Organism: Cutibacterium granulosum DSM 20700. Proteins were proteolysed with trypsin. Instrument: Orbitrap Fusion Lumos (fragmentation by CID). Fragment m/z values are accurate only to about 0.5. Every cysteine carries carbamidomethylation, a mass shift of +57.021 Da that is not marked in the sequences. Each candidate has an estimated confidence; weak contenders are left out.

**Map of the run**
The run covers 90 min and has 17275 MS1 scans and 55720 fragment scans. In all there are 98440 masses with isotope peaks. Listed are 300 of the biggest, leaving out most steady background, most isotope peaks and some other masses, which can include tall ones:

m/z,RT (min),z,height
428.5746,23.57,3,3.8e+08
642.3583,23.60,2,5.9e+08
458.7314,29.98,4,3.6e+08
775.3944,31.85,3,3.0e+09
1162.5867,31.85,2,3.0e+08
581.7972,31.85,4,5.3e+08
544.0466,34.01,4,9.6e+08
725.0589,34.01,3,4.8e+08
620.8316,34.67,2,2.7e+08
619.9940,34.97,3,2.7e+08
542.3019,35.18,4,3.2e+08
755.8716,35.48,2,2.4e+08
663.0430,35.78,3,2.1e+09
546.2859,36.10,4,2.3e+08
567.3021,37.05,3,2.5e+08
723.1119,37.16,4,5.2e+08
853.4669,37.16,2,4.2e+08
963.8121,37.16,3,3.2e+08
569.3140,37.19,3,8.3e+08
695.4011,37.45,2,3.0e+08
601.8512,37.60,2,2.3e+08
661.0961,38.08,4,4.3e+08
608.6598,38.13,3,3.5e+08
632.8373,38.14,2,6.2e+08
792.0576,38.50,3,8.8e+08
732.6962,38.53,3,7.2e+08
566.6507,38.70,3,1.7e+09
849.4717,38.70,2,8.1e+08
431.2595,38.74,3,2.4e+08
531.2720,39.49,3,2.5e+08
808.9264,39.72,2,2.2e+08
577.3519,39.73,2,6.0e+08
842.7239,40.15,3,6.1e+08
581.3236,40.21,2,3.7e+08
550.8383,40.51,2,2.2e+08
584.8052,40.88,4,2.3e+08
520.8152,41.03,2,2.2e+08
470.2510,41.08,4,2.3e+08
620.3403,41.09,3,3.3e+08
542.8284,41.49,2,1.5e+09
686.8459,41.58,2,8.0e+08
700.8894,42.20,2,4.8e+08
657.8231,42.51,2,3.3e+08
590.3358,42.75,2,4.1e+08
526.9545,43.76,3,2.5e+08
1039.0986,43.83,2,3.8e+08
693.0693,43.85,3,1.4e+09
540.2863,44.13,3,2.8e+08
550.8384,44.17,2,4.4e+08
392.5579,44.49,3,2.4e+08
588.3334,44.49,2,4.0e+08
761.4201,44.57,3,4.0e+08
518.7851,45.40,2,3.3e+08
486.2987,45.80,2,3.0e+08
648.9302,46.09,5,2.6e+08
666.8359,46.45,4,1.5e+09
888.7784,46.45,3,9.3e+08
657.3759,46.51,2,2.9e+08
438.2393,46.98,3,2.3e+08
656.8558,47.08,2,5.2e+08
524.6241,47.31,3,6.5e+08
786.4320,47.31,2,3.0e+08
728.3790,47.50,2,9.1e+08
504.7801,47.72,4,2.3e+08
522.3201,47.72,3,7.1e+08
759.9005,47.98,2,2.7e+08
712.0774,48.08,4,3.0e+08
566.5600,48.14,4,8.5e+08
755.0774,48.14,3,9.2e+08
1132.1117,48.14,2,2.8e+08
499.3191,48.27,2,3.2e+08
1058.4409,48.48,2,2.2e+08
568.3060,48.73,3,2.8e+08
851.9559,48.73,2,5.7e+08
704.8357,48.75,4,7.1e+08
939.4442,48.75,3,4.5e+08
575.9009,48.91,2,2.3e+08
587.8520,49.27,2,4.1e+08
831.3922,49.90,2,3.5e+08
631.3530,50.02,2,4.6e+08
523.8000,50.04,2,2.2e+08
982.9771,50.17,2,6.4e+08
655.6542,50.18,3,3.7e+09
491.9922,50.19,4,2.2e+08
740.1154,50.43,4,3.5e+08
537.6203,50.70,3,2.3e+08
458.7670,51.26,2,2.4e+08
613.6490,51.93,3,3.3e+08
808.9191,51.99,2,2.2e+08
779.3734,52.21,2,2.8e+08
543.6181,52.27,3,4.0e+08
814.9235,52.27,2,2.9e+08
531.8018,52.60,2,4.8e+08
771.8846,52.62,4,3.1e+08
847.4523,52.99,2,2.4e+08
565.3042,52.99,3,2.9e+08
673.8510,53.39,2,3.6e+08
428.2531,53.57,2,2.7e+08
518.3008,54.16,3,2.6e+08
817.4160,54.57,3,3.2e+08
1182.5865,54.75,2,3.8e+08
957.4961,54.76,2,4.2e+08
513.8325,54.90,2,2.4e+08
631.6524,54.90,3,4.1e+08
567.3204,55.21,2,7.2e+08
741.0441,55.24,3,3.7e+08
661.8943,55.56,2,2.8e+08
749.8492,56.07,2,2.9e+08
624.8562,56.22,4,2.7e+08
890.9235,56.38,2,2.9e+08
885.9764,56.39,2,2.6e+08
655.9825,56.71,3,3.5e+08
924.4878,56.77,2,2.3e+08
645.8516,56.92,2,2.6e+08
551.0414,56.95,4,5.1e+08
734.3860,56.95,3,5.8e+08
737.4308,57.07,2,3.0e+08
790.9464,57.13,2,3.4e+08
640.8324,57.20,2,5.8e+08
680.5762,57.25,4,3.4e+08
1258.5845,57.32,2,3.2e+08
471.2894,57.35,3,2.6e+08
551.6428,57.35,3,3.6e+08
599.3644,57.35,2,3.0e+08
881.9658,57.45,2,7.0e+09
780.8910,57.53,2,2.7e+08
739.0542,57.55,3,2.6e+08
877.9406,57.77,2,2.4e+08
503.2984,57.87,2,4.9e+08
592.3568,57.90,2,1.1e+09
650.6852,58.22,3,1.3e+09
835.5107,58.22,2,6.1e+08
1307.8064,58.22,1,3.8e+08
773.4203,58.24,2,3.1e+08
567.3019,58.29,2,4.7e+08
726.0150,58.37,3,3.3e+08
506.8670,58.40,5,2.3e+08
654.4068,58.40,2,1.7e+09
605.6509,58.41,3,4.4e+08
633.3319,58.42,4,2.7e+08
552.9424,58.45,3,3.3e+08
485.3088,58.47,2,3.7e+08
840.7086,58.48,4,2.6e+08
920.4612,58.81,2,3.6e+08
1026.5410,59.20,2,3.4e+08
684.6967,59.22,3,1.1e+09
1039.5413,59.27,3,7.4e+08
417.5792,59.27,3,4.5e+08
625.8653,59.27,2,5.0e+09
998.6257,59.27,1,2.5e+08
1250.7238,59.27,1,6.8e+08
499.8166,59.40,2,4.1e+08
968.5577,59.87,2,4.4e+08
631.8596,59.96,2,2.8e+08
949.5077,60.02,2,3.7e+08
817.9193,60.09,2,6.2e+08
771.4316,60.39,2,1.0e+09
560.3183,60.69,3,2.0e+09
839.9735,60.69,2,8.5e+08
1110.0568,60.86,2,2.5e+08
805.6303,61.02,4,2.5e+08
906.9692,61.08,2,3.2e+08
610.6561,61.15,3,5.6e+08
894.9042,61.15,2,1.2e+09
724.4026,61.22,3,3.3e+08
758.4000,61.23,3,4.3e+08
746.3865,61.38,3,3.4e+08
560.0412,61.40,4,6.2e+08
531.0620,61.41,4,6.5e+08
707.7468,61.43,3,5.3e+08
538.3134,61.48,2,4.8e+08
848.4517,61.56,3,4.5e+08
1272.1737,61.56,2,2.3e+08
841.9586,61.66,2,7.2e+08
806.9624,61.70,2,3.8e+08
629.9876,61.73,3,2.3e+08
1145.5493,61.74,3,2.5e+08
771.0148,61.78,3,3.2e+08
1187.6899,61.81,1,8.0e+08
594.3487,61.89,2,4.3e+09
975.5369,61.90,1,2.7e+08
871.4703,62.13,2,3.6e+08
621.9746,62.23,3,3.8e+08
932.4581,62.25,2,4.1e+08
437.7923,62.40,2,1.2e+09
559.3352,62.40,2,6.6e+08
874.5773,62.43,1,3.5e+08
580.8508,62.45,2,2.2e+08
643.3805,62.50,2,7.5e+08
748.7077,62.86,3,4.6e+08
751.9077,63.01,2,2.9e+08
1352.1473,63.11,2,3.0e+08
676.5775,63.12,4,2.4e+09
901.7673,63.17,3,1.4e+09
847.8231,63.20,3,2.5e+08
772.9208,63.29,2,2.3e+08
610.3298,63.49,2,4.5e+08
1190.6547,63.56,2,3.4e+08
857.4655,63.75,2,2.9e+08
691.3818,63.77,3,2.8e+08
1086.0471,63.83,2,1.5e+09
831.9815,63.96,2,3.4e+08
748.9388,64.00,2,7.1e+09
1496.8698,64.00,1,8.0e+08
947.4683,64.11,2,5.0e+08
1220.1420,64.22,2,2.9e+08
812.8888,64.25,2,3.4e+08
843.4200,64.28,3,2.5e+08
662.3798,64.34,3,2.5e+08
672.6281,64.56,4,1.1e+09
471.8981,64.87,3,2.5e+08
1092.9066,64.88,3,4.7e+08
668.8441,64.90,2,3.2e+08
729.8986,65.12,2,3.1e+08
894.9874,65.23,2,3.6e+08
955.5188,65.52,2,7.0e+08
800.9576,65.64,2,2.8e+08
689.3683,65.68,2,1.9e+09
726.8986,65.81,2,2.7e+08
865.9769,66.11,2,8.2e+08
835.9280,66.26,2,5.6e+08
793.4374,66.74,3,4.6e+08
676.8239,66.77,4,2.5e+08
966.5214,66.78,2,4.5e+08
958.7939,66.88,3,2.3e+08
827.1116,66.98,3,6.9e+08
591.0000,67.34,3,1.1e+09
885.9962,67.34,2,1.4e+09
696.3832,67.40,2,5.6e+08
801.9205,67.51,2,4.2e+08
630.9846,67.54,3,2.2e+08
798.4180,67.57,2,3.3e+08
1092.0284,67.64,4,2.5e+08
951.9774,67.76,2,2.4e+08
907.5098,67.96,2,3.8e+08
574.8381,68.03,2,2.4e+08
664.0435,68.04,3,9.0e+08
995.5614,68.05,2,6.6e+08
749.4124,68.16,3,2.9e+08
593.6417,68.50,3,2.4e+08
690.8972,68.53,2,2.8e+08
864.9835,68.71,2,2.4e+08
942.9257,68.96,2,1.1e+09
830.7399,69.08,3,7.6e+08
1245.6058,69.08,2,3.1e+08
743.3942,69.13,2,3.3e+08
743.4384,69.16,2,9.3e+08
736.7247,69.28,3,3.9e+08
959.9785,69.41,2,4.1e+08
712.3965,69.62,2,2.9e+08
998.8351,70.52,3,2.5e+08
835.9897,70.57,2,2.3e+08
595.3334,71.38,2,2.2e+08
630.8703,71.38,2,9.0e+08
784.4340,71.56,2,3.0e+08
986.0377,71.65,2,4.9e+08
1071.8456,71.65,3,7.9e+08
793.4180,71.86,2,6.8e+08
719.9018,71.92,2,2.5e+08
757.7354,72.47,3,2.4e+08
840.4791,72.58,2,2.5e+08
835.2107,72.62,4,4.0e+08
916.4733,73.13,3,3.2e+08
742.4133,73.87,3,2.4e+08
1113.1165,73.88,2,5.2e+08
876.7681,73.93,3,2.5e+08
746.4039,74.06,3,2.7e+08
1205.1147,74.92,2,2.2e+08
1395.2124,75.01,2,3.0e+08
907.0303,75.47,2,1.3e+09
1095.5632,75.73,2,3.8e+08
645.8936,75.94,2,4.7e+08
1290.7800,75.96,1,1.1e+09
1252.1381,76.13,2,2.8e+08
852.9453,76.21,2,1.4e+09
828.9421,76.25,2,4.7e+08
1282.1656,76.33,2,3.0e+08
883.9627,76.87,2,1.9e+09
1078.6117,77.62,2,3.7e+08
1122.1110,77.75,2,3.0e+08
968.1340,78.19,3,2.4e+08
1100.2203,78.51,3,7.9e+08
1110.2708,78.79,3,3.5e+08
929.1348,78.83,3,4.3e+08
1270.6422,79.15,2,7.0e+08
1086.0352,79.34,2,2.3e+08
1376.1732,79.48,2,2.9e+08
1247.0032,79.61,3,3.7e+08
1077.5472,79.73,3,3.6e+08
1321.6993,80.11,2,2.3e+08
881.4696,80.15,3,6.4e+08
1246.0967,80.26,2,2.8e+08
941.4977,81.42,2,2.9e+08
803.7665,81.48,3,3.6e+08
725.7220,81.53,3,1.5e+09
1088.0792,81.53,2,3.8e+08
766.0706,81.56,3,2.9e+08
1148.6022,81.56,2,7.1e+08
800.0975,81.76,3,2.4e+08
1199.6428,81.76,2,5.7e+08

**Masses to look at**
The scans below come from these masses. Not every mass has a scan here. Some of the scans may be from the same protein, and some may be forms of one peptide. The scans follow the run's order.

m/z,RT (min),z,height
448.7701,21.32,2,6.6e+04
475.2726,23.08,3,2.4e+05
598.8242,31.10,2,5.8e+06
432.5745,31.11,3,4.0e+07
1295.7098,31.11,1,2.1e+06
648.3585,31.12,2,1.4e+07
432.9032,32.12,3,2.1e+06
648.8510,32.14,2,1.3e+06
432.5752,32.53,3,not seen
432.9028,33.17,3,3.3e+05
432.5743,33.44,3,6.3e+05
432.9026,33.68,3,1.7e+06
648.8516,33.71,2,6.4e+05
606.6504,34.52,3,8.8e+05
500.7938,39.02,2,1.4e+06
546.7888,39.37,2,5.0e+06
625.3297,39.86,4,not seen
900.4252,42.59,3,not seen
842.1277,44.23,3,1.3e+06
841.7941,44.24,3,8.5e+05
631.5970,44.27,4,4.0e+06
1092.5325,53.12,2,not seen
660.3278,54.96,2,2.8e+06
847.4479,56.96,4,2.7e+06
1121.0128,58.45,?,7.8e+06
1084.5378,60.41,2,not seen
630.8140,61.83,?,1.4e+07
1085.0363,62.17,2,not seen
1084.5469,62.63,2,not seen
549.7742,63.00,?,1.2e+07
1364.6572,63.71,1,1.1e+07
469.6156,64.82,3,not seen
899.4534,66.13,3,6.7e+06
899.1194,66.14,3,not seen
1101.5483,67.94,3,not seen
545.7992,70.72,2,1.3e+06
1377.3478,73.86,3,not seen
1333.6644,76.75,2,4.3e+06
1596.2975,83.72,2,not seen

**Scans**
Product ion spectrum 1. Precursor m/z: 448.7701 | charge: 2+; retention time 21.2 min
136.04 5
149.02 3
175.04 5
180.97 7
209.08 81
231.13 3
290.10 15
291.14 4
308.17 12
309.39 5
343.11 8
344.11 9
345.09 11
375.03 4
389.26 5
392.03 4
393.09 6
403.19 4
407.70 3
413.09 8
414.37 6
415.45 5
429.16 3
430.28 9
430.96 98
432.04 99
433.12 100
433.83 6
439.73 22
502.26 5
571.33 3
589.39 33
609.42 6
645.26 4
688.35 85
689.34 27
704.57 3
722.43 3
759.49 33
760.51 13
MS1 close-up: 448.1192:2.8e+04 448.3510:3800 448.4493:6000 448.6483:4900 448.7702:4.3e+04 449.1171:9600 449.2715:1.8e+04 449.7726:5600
What each peak is: 175.04 y1, 389.26 y3, 502.26 y4, 589.39 y5, 688.35 y6, 345.09 y6^2, 759.49 y7, 209.08 b2, 308.17 b3, 609.42 b6, 722.43 b7, 571.33 y5-18, 290.10 b3-18, 439.73 precursor-18^2, 689.34 y6 isotope, 760.51 y7 isotope
Rank 1: HAVSLTIR, probability 0.99

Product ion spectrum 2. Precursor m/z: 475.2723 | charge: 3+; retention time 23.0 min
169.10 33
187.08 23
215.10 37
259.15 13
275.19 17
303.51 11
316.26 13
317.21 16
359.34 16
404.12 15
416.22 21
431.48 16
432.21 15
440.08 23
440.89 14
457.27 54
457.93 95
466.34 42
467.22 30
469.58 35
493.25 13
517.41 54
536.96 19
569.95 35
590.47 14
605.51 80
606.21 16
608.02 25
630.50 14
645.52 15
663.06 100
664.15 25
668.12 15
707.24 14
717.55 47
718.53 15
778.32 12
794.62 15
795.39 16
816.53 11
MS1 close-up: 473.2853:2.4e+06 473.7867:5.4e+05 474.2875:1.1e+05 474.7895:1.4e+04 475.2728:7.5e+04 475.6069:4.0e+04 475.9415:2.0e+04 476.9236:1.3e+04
What each peak is: 416.22 y3, 517.41 y4, 259.15 y4^2, 717.55 y6, 359.34 y6^2, 816.53 y7, 569.95 y10^2, 605.51 y11^2, 404.12 y11^3, 663.06 y12^2, 215.10 b2, 707.24 b7, 187.08 a2, 630.50 y5 or b12-18^2, 469.58 precursor-18^3, 718.53 y6 isotope
Rank 1: VDANHAVSLTIRK, probability 0.99

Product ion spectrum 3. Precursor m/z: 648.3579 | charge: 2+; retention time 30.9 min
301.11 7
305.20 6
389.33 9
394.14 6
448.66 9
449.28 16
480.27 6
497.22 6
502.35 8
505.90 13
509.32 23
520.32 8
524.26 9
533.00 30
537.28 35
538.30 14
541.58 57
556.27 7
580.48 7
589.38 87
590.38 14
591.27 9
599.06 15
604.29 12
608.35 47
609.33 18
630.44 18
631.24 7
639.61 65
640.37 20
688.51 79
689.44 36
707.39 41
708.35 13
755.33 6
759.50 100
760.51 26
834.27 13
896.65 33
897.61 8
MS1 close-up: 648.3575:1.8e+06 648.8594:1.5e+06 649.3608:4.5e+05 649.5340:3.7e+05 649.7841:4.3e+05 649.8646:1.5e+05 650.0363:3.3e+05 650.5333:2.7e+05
Against scan 2, this peptide measures about 128.09 Da lighter. The peaks in common include that scan's b7. Shifted by that mass, divided by the ion's charge: scan 2's y4 to 389.33 (y3 here), y6 to 589.38 (y5 here), y7 to 688.51 (y6 here), y10^2 to 505.90 (y9^2 here), y11^2 to 541.58 (y10^2 here).
What each peak is: 389.33 y3, 502.35 y4, 589.38 y5, 688.51 y6, 759.50 y7, 896.65 y8, 505.90 y9^2, 541.58 y10^2, 599.06 y11^2, 537.28 b5, 608.35 b6, 707.39 b7, 520.32 b5-17, 509.32 a5, 639.61 precursor-18^2, 538.30 b5 isotope, 590.38 y5 isotope, 609.33 b6 isotope, 689.44 y6 isotope, 708.35 b7 isotope, 760.51 y7 isotope, 897.61 y8 isotope
Rank 1: VDANHAVSLTIR, probability 0.99

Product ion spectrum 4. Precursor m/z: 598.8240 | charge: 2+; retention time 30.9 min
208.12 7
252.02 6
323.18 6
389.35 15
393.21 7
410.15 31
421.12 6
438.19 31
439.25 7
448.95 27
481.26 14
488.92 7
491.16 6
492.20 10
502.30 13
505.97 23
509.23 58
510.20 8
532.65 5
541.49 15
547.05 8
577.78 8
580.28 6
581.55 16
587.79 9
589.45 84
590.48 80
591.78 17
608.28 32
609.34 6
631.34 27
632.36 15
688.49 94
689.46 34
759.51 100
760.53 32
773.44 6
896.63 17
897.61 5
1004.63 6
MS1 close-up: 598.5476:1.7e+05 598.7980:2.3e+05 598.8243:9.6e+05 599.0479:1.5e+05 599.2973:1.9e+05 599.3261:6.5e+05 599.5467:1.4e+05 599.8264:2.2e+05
Compared with scan 3, the neutral mass is about 99.07 Da lighter. The two peak together, so the shorter may have broken off the longer in the ion source. Recurring here: that scan's y3, y4, y5, y6, y7, y8, y9^2 and y10^2. Shifted by that mass: that scan's b5 to 438.19 (b4 here), b6 to 509.23 (b5 here), b7 to 608.28 (b6 here).
What each peak is: 389.35 y3, 502.30 y4, 589.45 y5, 688.49 y6, 759.51 y7, 896.63 y8, 448.95 y8^2, 505.97 y9^2, 541.49 y10^2, 438.19 b4, 509.23 b5, 608.28 b6, 421.12 b4-17, 491.16 b5-18, 492.20 b5-17, 1004.63 b10-18, 481.26 a5, 580.28 a6, 439.25 b4 isotope, 510.20 b5 isotope, 609.34 b6 isotope, 689.46 y6 isotope, 760.53 y7 isotope, 897.61 y8 isotope
Rank 1: DANHAVSLTIR, probability 0.99

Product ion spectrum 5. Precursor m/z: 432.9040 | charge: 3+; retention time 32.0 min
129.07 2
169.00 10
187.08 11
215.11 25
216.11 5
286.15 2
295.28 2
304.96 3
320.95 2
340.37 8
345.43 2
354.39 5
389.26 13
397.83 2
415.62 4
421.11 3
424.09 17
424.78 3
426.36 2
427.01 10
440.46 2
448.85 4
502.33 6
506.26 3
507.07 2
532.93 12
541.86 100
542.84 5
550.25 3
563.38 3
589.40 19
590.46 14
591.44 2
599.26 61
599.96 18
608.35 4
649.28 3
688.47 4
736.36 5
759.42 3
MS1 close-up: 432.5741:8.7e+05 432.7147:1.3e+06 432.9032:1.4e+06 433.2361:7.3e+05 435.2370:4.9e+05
Against scan 3, the neutral mass is about 0.99 Da heavier. Shared peaks include scan 3's y3, y4, y5, y6, y7, y9^2, y10^2 and y11^2.
What each peak is: 389.26 y3, 502.33 y4, 589.40 y5, 295.28 y5^2, 688.47 y6, 759.42 y7, 448.85 y8^2, 506.26 y9^2, 541.86 y10^2, 599.26 y11^2, 215.11 b2, 286.15 b3, 532.93 y10-18^2, 187.08 a2, 427.01 precursor-18^3
Rank 1: VDAN[+0.9840]HAVSLTIR, probability 0.98

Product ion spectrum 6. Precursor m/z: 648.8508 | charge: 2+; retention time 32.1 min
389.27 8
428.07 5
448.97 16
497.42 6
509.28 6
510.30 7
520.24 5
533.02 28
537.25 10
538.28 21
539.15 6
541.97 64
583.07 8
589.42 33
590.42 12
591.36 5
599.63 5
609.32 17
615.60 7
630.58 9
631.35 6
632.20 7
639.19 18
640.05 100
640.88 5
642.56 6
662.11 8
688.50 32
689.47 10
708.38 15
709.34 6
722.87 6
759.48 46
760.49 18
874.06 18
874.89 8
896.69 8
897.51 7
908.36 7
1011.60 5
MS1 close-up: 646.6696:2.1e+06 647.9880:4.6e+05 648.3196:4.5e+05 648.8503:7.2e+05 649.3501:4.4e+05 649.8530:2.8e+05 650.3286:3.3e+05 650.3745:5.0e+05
Same neutral mass as scan 5, in a different charge state and at about the same time. Recurring here: that scan's y3, y5, y6, y7, y8^2 and y10^2.
What each peak is: 389.27 y3, 589.42 y5, 688.50 y6, 759.48 y7, 896.69 y8, 448.97 y8^2, 1011.60 y9, 541.97 y10^2, 538.28 b5, 609.32 b6, 708.38 b7, 908.36 b9, 533.02 y10-18^2, 520.24 b5-18, 510.30 a5, 640.05 precursor-18^2, 539.15 b5 isotope, 590.42 y5 isotope, 689.47 y6 isotope, 709.34 b7 isotope, 760.49 y7 isotope
Rank 1: VDAN[+0.9840]HAVSLTIR, probability 0.95

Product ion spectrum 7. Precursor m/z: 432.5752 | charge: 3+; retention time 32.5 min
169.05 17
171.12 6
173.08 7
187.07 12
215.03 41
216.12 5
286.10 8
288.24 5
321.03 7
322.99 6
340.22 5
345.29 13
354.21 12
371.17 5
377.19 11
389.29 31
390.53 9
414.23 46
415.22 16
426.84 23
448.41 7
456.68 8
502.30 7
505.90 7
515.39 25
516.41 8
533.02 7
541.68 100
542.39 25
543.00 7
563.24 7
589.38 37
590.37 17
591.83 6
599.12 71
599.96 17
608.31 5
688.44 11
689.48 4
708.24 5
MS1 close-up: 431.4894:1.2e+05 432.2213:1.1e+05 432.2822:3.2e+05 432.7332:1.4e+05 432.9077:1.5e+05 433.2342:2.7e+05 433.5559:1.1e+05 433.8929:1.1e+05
Same neutral mass as scan 3, at another charge, but 2 min later. Recurring here: that scan's b6, y3, y4, y5, y6, y9^2, y10^2 and y11^2.
What each peak is: 288.24 y2, 389.29 y3, 502.30 y4, 589.38 y5, 688.44 y6, 505.90 y9^2, 541.68 y10^2, 599.12 y11^2, 215.03 b2, 286.10 b3, 608.31 b6, 354.21 b7^2, 187.07 a2, 426.84 precursor-18^3, 590.37 y5 isotope, 689.48 y6 isotope
Rank 1: VDANHAVSLTIR, probability 0.99

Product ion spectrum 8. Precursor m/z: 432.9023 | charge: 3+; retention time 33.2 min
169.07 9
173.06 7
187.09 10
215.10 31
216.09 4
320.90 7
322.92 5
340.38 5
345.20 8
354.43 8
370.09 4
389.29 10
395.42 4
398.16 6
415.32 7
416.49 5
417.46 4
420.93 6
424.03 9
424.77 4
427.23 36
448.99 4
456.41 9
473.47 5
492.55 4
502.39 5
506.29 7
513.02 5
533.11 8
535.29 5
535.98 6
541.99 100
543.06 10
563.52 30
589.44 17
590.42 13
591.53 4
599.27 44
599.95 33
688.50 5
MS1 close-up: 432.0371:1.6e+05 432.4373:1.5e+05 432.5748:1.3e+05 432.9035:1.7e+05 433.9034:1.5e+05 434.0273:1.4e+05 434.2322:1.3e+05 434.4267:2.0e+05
Same neutral mass as scan 6, in a different charge state. Recurring here: scan 6's y3, y5, y6, y8^2 and y10^2.
What each peak is: 389.29 y3, 502.39 y4, 589.44 y5, 688.50 y6, 345.20 y6^2, 448.99 y8^2, 506.29 y9^2, 541.99 y10^2, 599.27 y11^2, 215.10 b2, 398.16 b8^2, 187.09 a2, 427.23 precursor-18^3
Rank 1: VDAN[+0.9840]HAVSLTIR, probability 0.95

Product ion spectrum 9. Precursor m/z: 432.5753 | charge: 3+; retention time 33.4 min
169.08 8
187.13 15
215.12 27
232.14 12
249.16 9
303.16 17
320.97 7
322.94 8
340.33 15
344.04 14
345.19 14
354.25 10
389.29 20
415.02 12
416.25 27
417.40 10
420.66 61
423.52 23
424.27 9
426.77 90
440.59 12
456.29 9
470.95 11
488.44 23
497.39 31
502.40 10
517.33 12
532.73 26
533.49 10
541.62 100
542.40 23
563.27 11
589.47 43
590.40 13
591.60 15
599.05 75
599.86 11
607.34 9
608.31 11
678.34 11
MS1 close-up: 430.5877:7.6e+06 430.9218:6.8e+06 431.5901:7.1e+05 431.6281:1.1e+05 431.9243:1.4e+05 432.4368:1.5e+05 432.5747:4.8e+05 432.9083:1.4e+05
The same precursor as scan 7. Shared peaks include that scan's b2, b6, b7^2, y3, y4, y5, y10^2 and y11^2.
What each peak is: 389.29 y3, 502.40 y4, 589.47 y5, 541.62 y10^2, 599.05 y11^2, 215.12 b2, 608.31 b6, 354.25 b7^2, 187.13 a2, 345.19 y6^2 or b7-18^2, 426.77 precursor-18^3, 590.40 y5 isotope
Rank 1: VDANHAVSLTIR, probability 0.90 / HEIGGLATTLAGR, probability 0.05
Different peptides fit this precursor.

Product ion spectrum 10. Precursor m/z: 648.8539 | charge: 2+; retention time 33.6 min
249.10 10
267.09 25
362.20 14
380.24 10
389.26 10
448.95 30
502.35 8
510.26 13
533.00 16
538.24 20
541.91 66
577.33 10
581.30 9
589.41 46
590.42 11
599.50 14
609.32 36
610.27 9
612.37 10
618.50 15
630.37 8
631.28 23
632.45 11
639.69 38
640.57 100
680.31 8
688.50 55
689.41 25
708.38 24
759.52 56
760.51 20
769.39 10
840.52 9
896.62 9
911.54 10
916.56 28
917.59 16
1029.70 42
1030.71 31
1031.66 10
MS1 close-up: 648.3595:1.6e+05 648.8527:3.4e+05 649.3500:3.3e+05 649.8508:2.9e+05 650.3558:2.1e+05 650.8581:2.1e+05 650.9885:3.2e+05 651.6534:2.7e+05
Same neutral mass as scan 5, at another charge, but 2 min later. The peaks in common include scan 5's y3, y4, y5, y6, y7, y8^2, y10^2 and y11^2.
What each peak is: 389.26 y3, 502.35 y4, 589.41 y5, 688.50 y6, 759.52 y7, 380.24 y7^2, 896.62 y8, 448.95 y8^2, 541.91 y10^2, 599.50 y11^2, 538.24 b5, 609.32 b6, 708.38 b7, 533.00 y10-18^2, 510.26 a5, 581.30 a6, 639.69 precursor-18^2, 590.42 y5 isotope, 610.27 b6 isotope, 689.41 y6 isotope, 760.51 y7 isotope
Rank 1: VDAN[+0.9840]HAVSLTIR, probability 0.95

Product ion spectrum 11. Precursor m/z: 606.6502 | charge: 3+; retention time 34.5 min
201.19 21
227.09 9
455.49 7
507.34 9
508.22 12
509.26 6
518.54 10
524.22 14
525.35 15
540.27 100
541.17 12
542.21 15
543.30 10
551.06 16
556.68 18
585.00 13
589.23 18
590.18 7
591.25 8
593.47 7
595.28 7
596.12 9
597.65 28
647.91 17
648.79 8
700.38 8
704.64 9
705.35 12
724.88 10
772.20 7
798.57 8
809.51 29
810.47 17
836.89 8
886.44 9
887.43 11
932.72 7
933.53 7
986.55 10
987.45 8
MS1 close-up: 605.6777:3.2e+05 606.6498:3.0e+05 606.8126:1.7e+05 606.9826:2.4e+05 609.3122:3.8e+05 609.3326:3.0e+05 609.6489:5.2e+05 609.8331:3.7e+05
What each peak is: no assignments
Rank 1: no peptide assigned

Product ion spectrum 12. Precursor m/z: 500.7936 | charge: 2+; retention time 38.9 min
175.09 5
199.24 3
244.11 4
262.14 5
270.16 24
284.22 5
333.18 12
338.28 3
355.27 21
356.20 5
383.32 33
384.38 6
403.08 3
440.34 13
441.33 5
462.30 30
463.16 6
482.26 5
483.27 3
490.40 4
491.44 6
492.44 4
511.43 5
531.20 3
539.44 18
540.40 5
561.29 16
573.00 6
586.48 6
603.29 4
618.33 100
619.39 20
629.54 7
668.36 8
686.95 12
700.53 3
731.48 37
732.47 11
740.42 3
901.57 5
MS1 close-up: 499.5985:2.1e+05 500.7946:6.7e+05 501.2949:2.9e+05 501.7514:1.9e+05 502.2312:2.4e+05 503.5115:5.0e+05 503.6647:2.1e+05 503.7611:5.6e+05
What each peak is: 175.09 y1, 262.14 y2, 333.18 y3, 462.30 y4, 561.29 y5, 618.33 y6, 731.48 y7, 901.57 y9, 270.16 b3, 383.32 b4, 440.34 b5, 539.44 b6, 668.36 b7, 244.11 y2-18, 355.27 a4, 511.43 a6, 384.38 b4 isotope, 441.33 b5 isotope, 463.16 y4 isotope, 540.40 b6 isotope, 619.39 y6 isotope, 732.47 y7 isotope
Rank 1: VGILGVEASR, probability 0.99

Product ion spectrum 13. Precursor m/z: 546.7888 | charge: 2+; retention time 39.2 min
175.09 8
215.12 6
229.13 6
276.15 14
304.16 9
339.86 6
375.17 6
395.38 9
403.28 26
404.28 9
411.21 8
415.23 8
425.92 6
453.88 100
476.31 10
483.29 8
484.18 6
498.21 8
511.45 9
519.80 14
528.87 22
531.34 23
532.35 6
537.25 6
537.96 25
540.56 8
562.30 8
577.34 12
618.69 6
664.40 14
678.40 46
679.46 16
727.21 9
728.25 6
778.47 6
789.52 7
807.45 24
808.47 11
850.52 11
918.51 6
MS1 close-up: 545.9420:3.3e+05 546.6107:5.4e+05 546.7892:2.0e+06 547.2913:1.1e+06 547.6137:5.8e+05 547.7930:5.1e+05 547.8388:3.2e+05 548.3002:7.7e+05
What each peak is: 175.09 y1, 304.16 y2, 403.28 y3, 531.34 y4, 678.40 y5, 339.86 y5^2, 807.45 y6, 453.88 y7^2, 511.45 y8^2, 415.23 b4, 562.30 b5, 918.51 b8, 395.38 b7^2 or y6-18^2, 537.96 precursor-18^2, 532.35 y4 isotope, 679.46 y5 isotope, 808.47 y6 isotope
Rank 1: ADVEFKVER, probability 0.99

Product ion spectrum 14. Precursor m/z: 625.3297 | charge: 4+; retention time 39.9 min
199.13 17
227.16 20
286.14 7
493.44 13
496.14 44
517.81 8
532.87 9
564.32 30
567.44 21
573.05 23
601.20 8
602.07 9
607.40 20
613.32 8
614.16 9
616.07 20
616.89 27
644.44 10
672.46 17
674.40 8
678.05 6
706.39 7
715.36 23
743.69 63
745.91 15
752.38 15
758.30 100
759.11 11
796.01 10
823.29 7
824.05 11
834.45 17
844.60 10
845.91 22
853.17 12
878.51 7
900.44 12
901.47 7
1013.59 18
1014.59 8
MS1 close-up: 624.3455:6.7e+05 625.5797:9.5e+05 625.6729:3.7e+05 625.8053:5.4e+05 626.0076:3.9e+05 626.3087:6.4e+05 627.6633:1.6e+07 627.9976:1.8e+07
What each peak is: 674.40 y10^2, 878.51 y14^2, 644.44 b5, 743.69 b6, 493.44 b13^3, 567.44 b10-18^2, 715.36 a6
Rank 1: WWISAVALSHGIRCWWQTLK, probability 0.40

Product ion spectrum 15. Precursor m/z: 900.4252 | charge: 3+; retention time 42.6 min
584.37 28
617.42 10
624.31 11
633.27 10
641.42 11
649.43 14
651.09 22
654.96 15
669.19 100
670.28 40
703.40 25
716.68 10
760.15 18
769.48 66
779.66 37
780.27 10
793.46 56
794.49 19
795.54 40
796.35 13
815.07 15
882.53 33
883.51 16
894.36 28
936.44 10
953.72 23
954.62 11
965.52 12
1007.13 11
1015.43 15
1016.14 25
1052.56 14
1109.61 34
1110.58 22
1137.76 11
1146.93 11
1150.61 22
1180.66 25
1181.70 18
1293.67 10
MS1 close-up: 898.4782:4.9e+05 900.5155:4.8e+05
What each peak is: no assignments
Rank 1: no reliable match

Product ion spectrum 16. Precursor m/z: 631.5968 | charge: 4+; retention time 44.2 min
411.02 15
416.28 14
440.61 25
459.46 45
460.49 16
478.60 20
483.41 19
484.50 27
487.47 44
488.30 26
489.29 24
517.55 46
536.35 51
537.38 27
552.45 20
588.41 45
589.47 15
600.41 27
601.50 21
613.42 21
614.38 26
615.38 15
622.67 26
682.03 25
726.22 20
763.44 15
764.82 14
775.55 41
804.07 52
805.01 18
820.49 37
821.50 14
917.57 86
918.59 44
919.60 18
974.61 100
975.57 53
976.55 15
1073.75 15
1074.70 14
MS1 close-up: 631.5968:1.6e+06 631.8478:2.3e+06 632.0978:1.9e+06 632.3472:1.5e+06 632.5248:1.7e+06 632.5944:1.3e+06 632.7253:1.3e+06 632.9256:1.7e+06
What each peak is: 416.28 y3, 487.47 y4, 600.41 y5, 763.44 y6, 820.49 y7, 411.02 y7^2, 917.57 y8, 459.46 y8^2, 974.61 y9, 1073.75 y10, 682.03 y19^3, 552.45 b10^2, 726.22 b13^2, 775.55 b14^2, 517.55 b14^3, 804.07 b15^2, 536.35 b15^3, 821.50 y7 isotope, 918.59 y8 isotope, 975.57 y9 isotope
Rank 1: RRPASAITIHESMVGPGYLAQLR, probability 0.99

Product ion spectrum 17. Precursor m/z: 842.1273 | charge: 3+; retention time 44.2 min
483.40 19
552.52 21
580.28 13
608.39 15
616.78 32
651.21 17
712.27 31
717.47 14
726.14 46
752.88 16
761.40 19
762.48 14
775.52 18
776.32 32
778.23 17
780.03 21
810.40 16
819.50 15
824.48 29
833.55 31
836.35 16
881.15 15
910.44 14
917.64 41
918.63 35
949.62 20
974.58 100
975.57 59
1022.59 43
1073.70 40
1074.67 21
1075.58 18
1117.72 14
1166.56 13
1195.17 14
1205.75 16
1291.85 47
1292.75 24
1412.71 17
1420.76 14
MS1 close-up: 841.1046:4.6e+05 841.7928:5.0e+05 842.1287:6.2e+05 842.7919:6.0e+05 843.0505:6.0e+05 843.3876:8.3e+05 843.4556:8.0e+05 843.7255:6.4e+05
What each peak is: 917.64 y8, 974.58 y9, 1073.70 y10, 1291.85 y12, 1420.76 y13, 552.52 b10^2, 616.78 b11^2, 726.14 b13^2, 775.52 b14^2, 881.15 b17^2, 949.62 b9-17, 975.57 y9 isotope, 1074.67 y10 isotope, 1292.75 y12 isotope
Rank 1: RRPASAITIHESMVGPGYLAQLR isolated at M+1, probability 0.85

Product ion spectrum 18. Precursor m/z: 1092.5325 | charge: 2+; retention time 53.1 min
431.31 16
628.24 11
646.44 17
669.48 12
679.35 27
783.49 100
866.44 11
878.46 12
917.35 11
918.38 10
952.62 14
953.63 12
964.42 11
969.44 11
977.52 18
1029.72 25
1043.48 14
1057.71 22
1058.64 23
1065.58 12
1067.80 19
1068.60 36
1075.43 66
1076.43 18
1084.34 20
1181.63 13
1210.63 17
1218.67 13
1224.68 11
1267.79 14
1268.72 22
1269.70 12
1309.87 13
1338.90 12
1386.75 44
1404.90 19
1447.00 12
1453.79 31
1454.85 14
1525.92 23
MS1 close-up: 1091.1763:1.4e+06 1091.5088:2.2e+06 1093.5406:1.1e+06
What each peak is: 431.31 y4, 679.35 y6, 952.62 y9, 1067.80 y10, 1267.79 y12, 1338.90 y13
Rank 1: ALSGM[+15.9949]NAANASIDSSVTFGNLK, probability 0.90

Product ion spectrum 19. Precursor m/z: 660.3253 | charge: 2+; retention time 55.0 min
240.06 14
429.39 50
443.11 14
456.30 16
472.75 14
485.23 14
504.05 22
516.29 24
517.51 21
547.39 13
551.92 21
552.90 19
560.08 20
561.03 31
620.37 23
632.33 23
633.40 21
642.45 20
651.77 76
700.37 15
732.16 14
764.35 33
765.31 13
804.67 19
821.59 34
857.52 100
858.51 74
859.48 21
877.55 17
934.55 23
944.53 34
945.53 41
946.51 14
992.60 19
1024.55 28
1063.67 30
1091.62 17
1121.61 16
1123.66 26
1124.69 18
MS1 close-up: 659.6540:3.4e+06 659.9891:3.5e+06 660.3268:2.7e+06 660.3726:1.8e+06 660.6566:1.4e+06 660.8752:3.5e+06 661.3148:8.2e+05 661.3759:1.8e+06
What each peak is: 764.35 y7, 877.55 y8, 992.60 y9, 1091.62 y10, 443.11 b4, 765.31 y7 isotope
Rank 1: IDVDLSTADGWK, probability 0.45

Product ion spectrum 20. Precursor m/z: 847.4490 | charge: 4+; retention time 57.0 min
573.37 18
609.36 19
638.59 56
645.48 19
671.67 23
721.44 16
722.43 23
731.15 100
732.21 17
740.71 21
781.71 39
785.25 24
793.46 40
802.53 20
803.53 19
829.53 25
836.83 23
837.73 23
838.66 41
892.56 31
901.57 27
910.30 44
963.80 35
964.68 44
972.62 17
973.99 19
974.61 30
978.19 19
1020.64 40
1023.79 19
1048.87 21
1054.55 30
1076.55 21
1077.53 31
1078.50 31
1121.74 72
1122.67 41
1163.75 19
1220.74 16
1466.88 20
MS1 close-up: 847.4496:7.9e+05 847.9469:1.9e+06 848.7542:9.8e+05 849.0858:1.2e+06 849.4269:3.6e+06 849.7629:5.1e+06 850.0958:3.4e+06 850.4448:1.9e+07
What each peak is: 1121.74 y10, 638.59 y12^2, 731.15 y14^2, 781.71 y15^2, 910.30 y17^2, 973.99 y18^2, 1023.79 y19^2, 978.19 y26^3, 1054.55 y29^3, 671.67 b12^2, 785.25 b14^2, 963.80 y8 or b17^2, 1122.67 y10 isotope
Rank 1: LLASAWTLRDDVVQEQTGQPGSADPQHVVLR, probability 0.90

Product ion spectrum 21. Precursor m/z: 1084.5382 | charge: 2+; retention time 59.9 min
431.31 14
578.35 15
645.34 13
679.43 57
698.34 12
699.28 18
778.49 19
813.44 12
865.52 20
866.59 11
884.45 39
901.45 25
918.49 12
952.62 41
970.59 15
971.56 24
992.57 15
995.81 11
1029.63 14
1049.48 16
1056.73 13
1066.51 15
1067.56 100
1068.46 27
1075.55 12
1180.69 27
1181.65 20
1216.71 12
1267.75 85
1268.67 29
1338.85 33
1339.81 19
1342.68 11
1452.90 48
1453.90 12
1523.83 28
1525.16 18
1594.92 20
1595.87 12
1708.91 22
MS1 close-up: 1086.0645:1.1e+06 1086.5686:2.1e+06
Compared with scan 18, this peptide measures about 15.99 Da lighter. Shared peaks include scan 18's y4, y6, y9, y10, y12 and y13.
What each peak is: 431.31 y4, 578.35 y5, 679.43 y6, 778.49 y7, 865.52 y8, 952.62 y9, 1067.56 y10, 1180.69 y11, 1267.75 y12, 1338.85 y13, 1452.90 y14, 1523.83 y15, 1594.92 y16, 1708.91 y17, 992.57 y20^2, 645.34 b7, 901.45 b10, 1216.71 b13, 698.34 b8-18, 699.28 b8-17, 813.44 b9-17, 884.45 b10-17, 970.59 b11-18, 971.56 b11-17, 1075.55 precursor-18^2, 866.59 y8 isotope, 1068.46 y10 isotope, 1181.65 y11 isotope, 1268.67 y12 isotope, 1339.81 y13 isotope, 1453.90 y14 isotope, 1595.87 y16 isotope
Rank 1: ALSGMNAANASIDSSVTFGNLK, probability 0.99

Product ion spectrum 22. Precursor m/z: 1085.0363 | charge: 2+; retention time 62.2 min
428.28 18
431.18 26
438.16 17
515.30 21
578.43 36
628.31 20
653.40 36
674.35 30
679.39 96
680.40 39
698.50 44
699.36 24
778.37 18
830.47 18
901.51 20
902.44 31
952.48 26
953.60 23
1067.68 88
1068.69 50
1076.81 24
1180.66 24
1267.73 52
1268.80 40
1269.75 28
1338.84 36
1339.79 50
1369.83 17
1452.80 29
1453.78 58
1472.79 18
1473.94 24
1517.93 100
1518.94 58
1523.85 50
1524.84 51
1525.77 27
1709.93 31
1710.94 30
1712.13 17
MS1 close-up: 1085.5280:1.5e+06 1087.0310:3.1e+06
What each peak is: 431.18 y4, 578.43 y5, 679.39 y6, 778.37 y7, 952.48 y9, 1067.68 y10, 1180.66 y11, 1267.73 y12, 1338.84 y13, 1453.78 y14, 1524.84 y15, 1709.93 y17, 902.44 b10, 628.31 b7-17, 698.50 b8-18, 1472.79 b16-18, 680.40 y6 isotope, 1068.69 y10 isotope, 1268.80 y12 isotope, 1525.77 y15 isotope, 1710.94 y17 isotope
Rank 1: ALSGMNAAN[+0.9840]ASIDSSVTFGNLK, probability 0.40 / ALSGMNAANASIDSSVTFGNLK isolated at M+1, probability 0.35 / ALSGMN[+0.9840]AANASIDSSVTFGNLK, probability 0.15

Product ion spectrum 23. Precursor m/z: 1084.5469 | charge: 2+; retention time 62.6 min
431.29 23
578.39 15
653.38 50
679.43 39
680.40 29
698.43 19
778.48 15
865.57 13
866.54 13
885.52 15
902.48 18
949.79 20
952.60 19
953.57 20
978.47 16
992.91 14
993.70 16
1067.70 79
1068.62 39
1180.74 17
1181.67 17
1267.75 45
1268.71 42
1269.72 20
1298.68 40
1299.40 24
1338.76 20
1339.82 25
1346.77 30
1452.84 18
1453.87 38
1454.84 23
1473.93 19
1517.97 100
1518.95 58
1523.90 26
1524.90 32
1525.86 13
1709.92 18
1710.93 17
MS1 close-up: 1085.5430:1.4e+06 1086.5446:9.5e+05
The same precursor as scan 21, but 3 min later. The peaks in common include scan 21's y8, y9, y10, y11, y12, y13, y14 and y15.
What each peak is: 431.29 y4, 578.39 y5, 679.43 y6, 778.48 y7, 865.57 y8, 952.60 y9, 1067.70 y10, 1180.74 y11, 1267.75 y12, 1338.76 y13, 1452.84 y14, 1523.90 y15, 698.43 b8-18, 1709.92 a18, 1068.62 y10 isotope, 1268.71 y12 isotope
Rank 1: ALSGMNAANASIDSSVTFGNLK, probability 0.90

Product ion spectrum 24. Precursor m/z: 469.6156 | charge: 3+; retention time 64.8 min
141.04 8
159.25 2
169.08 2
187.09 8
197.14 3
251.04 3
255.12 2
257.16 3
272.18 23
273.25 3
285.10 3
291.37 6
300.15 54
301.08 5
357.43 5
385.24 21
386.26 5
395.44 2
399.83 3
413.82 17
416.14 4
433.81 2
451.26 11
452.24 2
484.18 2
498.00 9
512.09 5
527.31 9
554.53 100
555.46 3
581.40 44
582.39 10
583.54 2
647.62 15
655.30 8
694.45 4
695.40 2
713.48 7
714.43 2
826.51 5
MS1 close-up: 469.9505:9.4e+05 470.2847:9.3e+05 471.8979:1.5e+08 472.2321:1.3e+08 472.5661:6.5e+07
What each peak is: 385.24 y3, 581.40 y5, 291.37 y5^2, 694.45 y6, 554.53 y9^2, 647.62 y10^2, 300.15 b2, 713.48 b5, 357.43 b5^2, 826.51 b6, 413.82 b6^2, 512.09 b8^2, 272.18 a2, 386.26 y3 isotope, 582.39 y5 isotope, 714.43 b5 isotope
Rank 1: LWYLHLPVPIR, probability 0.98

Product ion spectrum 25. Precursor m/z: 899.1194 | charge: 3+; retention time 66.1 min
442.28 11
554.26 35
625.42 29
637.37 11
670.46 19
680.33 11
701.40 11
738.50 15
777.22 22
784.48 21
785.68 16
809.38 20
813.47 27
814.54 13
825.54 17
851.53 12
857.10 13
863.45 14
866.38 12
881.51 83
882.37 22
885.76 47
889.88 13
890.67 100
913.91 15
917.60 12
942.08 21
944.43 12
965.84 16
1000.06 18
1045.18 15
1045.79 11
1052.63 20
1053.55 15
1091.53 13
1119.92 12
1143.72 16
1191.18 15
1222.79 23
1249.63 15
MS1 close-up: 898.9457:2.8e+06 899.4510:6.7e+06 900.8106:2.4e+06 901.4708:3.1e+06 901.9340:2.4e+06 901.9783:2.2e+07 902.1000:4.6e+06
What each peak is: 554.26 y5, 625.42 y6, 738.50 y7, 851.53 y8, 777.22 y15^2, 857.10 y16^2, 885.76 y17^2, 942.08 y18^2, 813.47 b8, 1143.72 b11, 866.38 b17^2, 670.46 a7, 814.54 b8 isotope
Rank 1: TPVDTALDLGCGCGVQSLLLAGHANR, probability 0.90

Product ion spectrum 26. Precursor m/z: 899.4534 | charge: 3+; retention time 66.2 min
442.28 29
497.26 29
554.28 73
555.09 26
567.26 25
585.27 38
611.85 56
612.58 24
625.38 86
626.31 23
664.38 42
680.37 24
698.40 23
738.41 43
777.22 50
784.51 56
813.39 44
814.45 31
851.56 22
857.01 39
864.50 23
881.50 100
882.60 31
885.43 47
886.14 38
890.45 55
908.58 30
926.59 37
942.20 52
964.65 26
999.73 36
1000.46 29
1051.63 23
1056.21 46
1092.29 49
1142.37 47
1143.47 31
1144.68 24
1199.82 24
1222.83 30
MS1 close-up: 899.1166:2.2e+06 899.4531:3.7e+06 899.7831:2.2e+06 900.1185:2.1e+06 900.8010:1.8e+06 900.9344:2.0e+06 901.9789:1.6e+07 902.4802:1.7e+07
What each peak is: 497.26 y4, 554.28 y5, 625.38 y6, 738.41 y7, 851.56 y8, 964.65 y9, 1051.63 y10, 777.22 y15^2, 857.01 y16^2, 885.43 y17^2, 942.20 y18^2, 999.73 y19^2, 1056.21 y20^2, 1142.37 y22^2, 1199.82 y23^2, 585.27 b6, 698.40 b7, 813.39 b8, 926.59 b9, 567.26 b6-18, 680.37 b7-18, 555.09 y5 isotope, 626.31 y6 isotope
Rank 1: TPVDTALDLGCGCGVQSLLLAGHANR isolated at M+1, probability 0.99

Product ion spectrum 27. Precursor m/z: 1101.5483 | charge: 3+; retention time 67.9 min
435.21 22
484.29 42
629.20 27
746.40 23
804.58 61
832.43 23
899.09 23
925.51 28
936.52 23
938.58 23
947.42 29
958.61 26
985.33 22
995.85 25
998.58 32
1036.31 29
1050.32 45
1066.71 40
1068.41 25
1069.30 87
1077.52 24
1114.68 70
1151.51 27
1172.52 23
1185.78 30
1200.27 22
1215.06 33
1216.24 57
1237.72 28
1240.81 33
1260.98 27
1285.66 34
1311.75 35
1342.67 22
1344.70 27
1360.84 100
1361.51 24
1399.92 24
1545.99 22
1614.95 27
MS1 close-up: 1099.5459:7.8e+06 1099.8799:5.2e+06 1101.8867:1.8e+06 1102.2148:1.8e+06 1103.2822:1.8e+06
What each peak is: 435.21 y3, 804.58 y7, 936.52 y17^2, 1050.32 y20^2, 1114.68 y21^2, 1215.06 y23^2, 1036.31 y29^3, 1068.41 y30^3, 484.29 b5, 746.40 b7, 899.09 y16-18^2, 1185.78 b11-18, 1342.67 b13-17, 1240.81 b24-18^2
Rank 1: VPTGEVYQSIEGVAGELGCHLVSDGGVRPYR isolated at M+1, probability 0.90

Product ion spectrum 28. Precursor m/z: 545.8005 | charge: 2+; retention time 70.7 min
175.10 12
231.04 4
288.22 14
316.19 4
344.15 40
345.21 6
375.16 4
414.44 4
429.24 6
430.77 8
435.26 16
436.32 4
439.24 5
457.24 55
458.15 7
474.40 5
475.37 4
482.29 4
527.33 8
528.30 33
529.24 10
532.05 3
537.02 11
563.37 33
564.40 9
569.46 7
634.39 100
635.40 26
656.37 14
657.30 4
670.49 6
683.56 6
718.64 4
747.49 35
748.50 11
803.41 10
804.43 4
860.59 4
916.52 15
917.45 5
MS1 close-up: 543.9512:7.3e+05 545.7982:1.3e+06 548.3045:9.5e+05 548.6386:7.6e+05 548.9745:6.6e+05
What each peak is: 175.10 y1, 288.22 y2, 435.26 y3, 563.37 y4, 634.39 y5, 747.49 y6, 860.59 y7, 430.77 y7^2, 231.04 b2, 344.15 b3, 457.24 b4, 528.30 b5, 656.37 b6, 803.41 b7, 916.52 b8, 439.24 b4-18, 316.19 a3, 429.24 a4, 537.02 precursor-18^2, 436.32 y3 isotope, 458.15 b4 isotope, 529.24 b5 isotope, 564.40 y4 isotope, 635.40 y5 isotope, 657.30 b6 isotope, 748.50 y6 isotope, 804.43 b7 isotope, 917.45 b8 isotope
Rank 1: DDLLAQFIR, probability 0.99

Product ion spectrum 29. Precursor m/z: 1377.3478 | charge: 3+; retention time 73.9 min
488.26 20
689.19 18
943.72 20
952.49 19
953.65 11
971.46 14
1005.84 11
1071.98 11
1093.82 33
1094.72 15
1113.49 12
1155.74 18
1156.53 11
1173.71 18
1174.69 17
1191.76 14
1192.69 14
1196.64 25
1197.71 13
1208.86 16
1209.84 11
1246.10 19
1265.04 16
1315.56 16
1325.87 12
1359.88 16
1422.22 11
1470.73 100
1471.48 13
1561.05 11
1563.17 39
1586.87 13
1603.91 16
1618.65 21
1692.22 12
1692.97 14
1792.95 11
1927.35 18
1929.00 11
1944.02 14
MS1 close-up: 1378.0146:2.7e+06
What each peak is: 488.26 y4, 943.72 y9, 1196.64 y12, 1325.87 y13, 1093.82 y22^2, 1265.04 y25^2, 1422.22 y27^2, 1470.73 y28^2, 1563.17 y29^2, 1692.22 y31^2, 1191.76 b10, 1944.02 b16, 1618.65 y30-18^2, 1173.71 b10-18, 1174.69 b10-18 isotope, 1197.71 y12 isotope
Rank 1: STPDLSFEQWPWQVNQPVADAVTAHQ[+0.9840]PGVSAALLPDEK, probability 0.60 / STPDLSFEQWPWQVN[+0.9840]QPVADAVTAHQPGVSAALLPDEK, probability 0.10 / STPDLSFEQWPWQVNQ[+0.9840]PVADAVTAHQPGVSAALLPDEK, probability 0.05 / STPDLSFEQWPWQ[+0.9840]VNQPVADAVTAHQPGVSAALLPDEK, probability 0.05
The peaks do not settle the modification site.

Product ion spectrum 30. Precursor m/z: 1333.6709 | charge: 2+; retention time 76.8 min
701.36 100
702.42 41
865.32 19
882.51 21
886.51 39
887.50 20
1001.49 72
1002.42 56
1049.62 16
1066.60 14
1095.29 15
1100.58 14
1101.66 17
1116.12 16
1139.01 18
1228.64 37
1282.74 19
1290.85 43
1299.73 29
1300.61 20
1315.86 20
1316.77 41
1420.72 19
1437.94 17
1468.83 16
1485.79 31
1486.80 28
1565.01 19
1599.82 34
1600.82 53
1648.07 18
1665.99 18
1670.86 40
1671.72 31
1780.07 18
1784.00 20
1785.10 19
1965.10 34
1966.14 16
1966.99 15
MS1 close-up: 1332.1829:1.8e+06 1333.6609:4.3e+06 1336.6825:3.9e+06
What each peak is: 701.36 y5, 886.51 y7, 1001.49 y8, 1100.58 y9, 1228.64 y10, 1299.73 y11, 1485.79 y12, 1599.82 y13, 1670.86 y14, 1784.00 y15, 882.51 b9, 1066.60 b11, 1437.94 b14, 1780.07 b17, 1965.10 b19, 1282.74 y11-17, 1468.83 y12-17, 1049.62 b11-17, 1420.72 b14-17, 702.42 y5 isotope, 887.50 y7 isotope, 1002.42 y8 isotope, 1300.61 y11 isotope, 1486.80 y12 isotope, 1671.72 y14 isotope, 1785.10 y15 isotope, 1966.14 b19 isotope
Rank 1: LNEGGALQVLANWAQVDGQPWQDR isolated at M+1, probability 0.90

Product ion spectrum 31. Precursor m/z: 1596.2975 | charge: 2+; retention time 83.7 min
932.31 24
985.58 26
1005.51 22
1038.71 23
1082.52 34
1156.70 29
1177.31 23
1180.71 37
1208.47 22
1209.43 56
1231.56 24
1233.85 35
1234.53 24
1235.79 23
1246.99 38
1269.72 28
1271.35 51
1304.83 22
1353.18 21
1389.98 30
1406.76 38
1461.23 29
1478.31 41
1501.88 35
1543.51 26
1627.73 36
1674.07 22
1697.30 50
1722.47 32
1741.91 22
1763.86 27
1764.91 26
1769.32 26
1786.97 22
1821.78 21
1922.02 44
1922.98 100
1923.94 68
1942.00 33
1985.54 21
What each peak is: no assignments
Rank 1: unidentified

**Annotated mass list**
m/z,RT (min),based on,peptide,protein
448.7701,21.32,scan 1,HAVSLTIR,Uncharacterized protein (A0A9X5LTG3)
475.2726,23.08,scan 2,VDANHAVSLTIRK,Uncharacterized protein (A0A9X5LTG3)
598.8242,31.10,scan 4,DANHAVSLTIR,Uncharacterized protein (A0A9X5LTG3)
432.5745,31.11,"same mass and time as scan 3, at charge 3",VDANHAVSLTIR,Uncharacterized protein (A0A9X5LTG3)
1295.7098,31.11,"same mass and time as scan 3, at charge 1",VDANHAVSLTIR,Uncharacterized protein (A0A9X5LTG3)
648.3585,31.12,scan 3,VDANHAVSLTIR,Uncharacterized protein (A0A9X5LTG3)
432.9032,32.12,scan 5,VDAN[+0.9840]HAVSLTIR,Uncharacterized protein (A0A9X5LTG3)
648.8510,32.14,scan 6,VDAN[+0.9840]HAVSLTIR,Uncharacterized protein (A0A9X5LTG3)
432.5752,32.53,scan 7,VDANHAVSLTIR,Uncharacterized protein (A0A9X5LTG3)
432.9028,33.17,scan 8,VDAN[+0.9840]HAVSLTIR,Uncharacterized protein (A0A9X5LTG3)
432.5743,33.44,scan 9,VDANHAVSLTIR,Uncharacterized protein (A0A9X5LTG3)
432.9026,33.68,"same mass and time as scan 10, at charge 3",VDAN[+0.9840]HAVSLTIR,Uncharacterized protein (A0A9X5LTG3)
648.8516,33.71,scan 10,VDAN[+0.9840]HAVSLTIR,Uncharacterized protein (A0A9X5LTG3)
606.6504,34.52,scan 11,unassigned,-
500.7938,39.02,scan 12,VGILGVEASR,Transferase (A0A9X5R3I8)
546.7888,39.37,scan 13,ADVEFKVER,Uncharacterized protein (A0A9X5LTG3)
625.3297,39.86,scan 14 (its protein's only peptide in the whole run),WWISAVALSHGIRCWWQTLK (only a guess),"Membrane protein-like protein (U1EV74), if the peptide is right (rests on one peptide)"
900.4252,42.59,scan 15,unassigned,-
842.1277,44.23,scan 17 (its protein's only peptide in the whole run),RRPASAITIHESMVGPGYLAQLR isolated at M+1,Sugar ABC transporter ATP-binding protein (U1GG34) (rests on one peptide)
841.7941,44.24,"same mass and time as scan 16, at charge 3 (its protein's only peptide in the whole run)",RRPASAITIHESMVGPGYLAQLR,Sugar ABC transporter ATP-binding protein (U1GG34) (rests on one peptide)
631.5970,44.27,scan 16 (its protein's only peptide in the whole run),RRPASAITIHESMVGPGYLAQLR,Sugar ABC transporter ATP-binding protein (U1GG34) (rests on one peptide)
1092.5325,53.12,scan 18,ALSGM[+15.9949]NAANASIDSSVTFGNLK,Uncharacterized protein (A0A9X5LTG3)
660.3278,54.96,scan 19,IDVDLSTADGWK (only a guess),"Uncharacterized protein (A0A9X5LTG3), if the peptide is right"
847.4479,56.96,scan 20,LLASAWTLRDDVVQEQTGQPGSADPQHVVLR,Transferase (A0A9X5R3I8)
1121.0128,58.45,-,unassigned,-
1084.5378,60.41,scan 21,ALSGMNAANASIDSSVTFGNLK,Uncharacterized protein (A0A9X5LTG3)
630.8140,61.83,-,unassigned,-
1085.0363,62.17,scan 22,ALSGMNAAN[+0.9840]ASIDSSVTFGNLK (modification uncertain),Uncharacterized protein (A0A9X5LTG3)
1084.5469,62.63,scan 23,ALSGMNAANASIDSSVTFGNLK,Uncharacterized protein (A0A9X5LTG3)
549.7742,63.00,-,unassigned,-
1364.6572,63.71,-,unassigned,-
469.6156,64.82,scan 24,LWYLHLPVPIR,Transferase (A0A9X5R3I8)
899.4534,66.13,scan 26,TPVDTALDLGCGCGVQSLLLAGHANR isolated at M+1,Transferase (A0A9X5R3I8)
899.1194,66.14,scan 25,TPVDTALDLGCGCGVQSLLLAGHANR,Transferase (A0A9X5R3I8)
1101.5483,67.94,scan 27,VPTGEVYQSIEGVAGELGCHLVSDGGVRPYR isolated at M+1,nuoD
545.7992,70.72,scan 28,DDLLAQFIR,Transferase (A0A9X5R3I8)
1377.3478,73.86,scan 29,STPDLSFEQWPWQVNQPVADAVTAHQ[+0.9840]PGVSAALLPDEK (uncertain),"Transferase (A0A9X5R3I8), if the peptide is right"
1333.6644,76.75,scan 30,LNEGGALQVLANWAQVDGQPWQDR isolated at M+1,Transferase (A0A9X5R3I8)
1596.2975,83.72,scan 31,unassigned,-

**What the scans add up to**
- Scans 1, 2, 3, 4, 5, 6, 7, 8, 9, 10, 13, 18, 21, 22 and 23: 6 peptides of Uncharacterized protein (L860_05815, A0A9X5LTG3). These scans cover residues 47-59, 75-83 and 96-117 of its 491 residues. Scan 19 may belong here too.
- Scans 12, 20, 24, 25, 26, 28 and 30: 6 peptides of Transferase (L860_00200, A0A9X5R3I8). These scans cover residues 55-74, 87-96, 153-178, 265-288 and 399-429 of its 493 residues. Scan 29 may belong here too.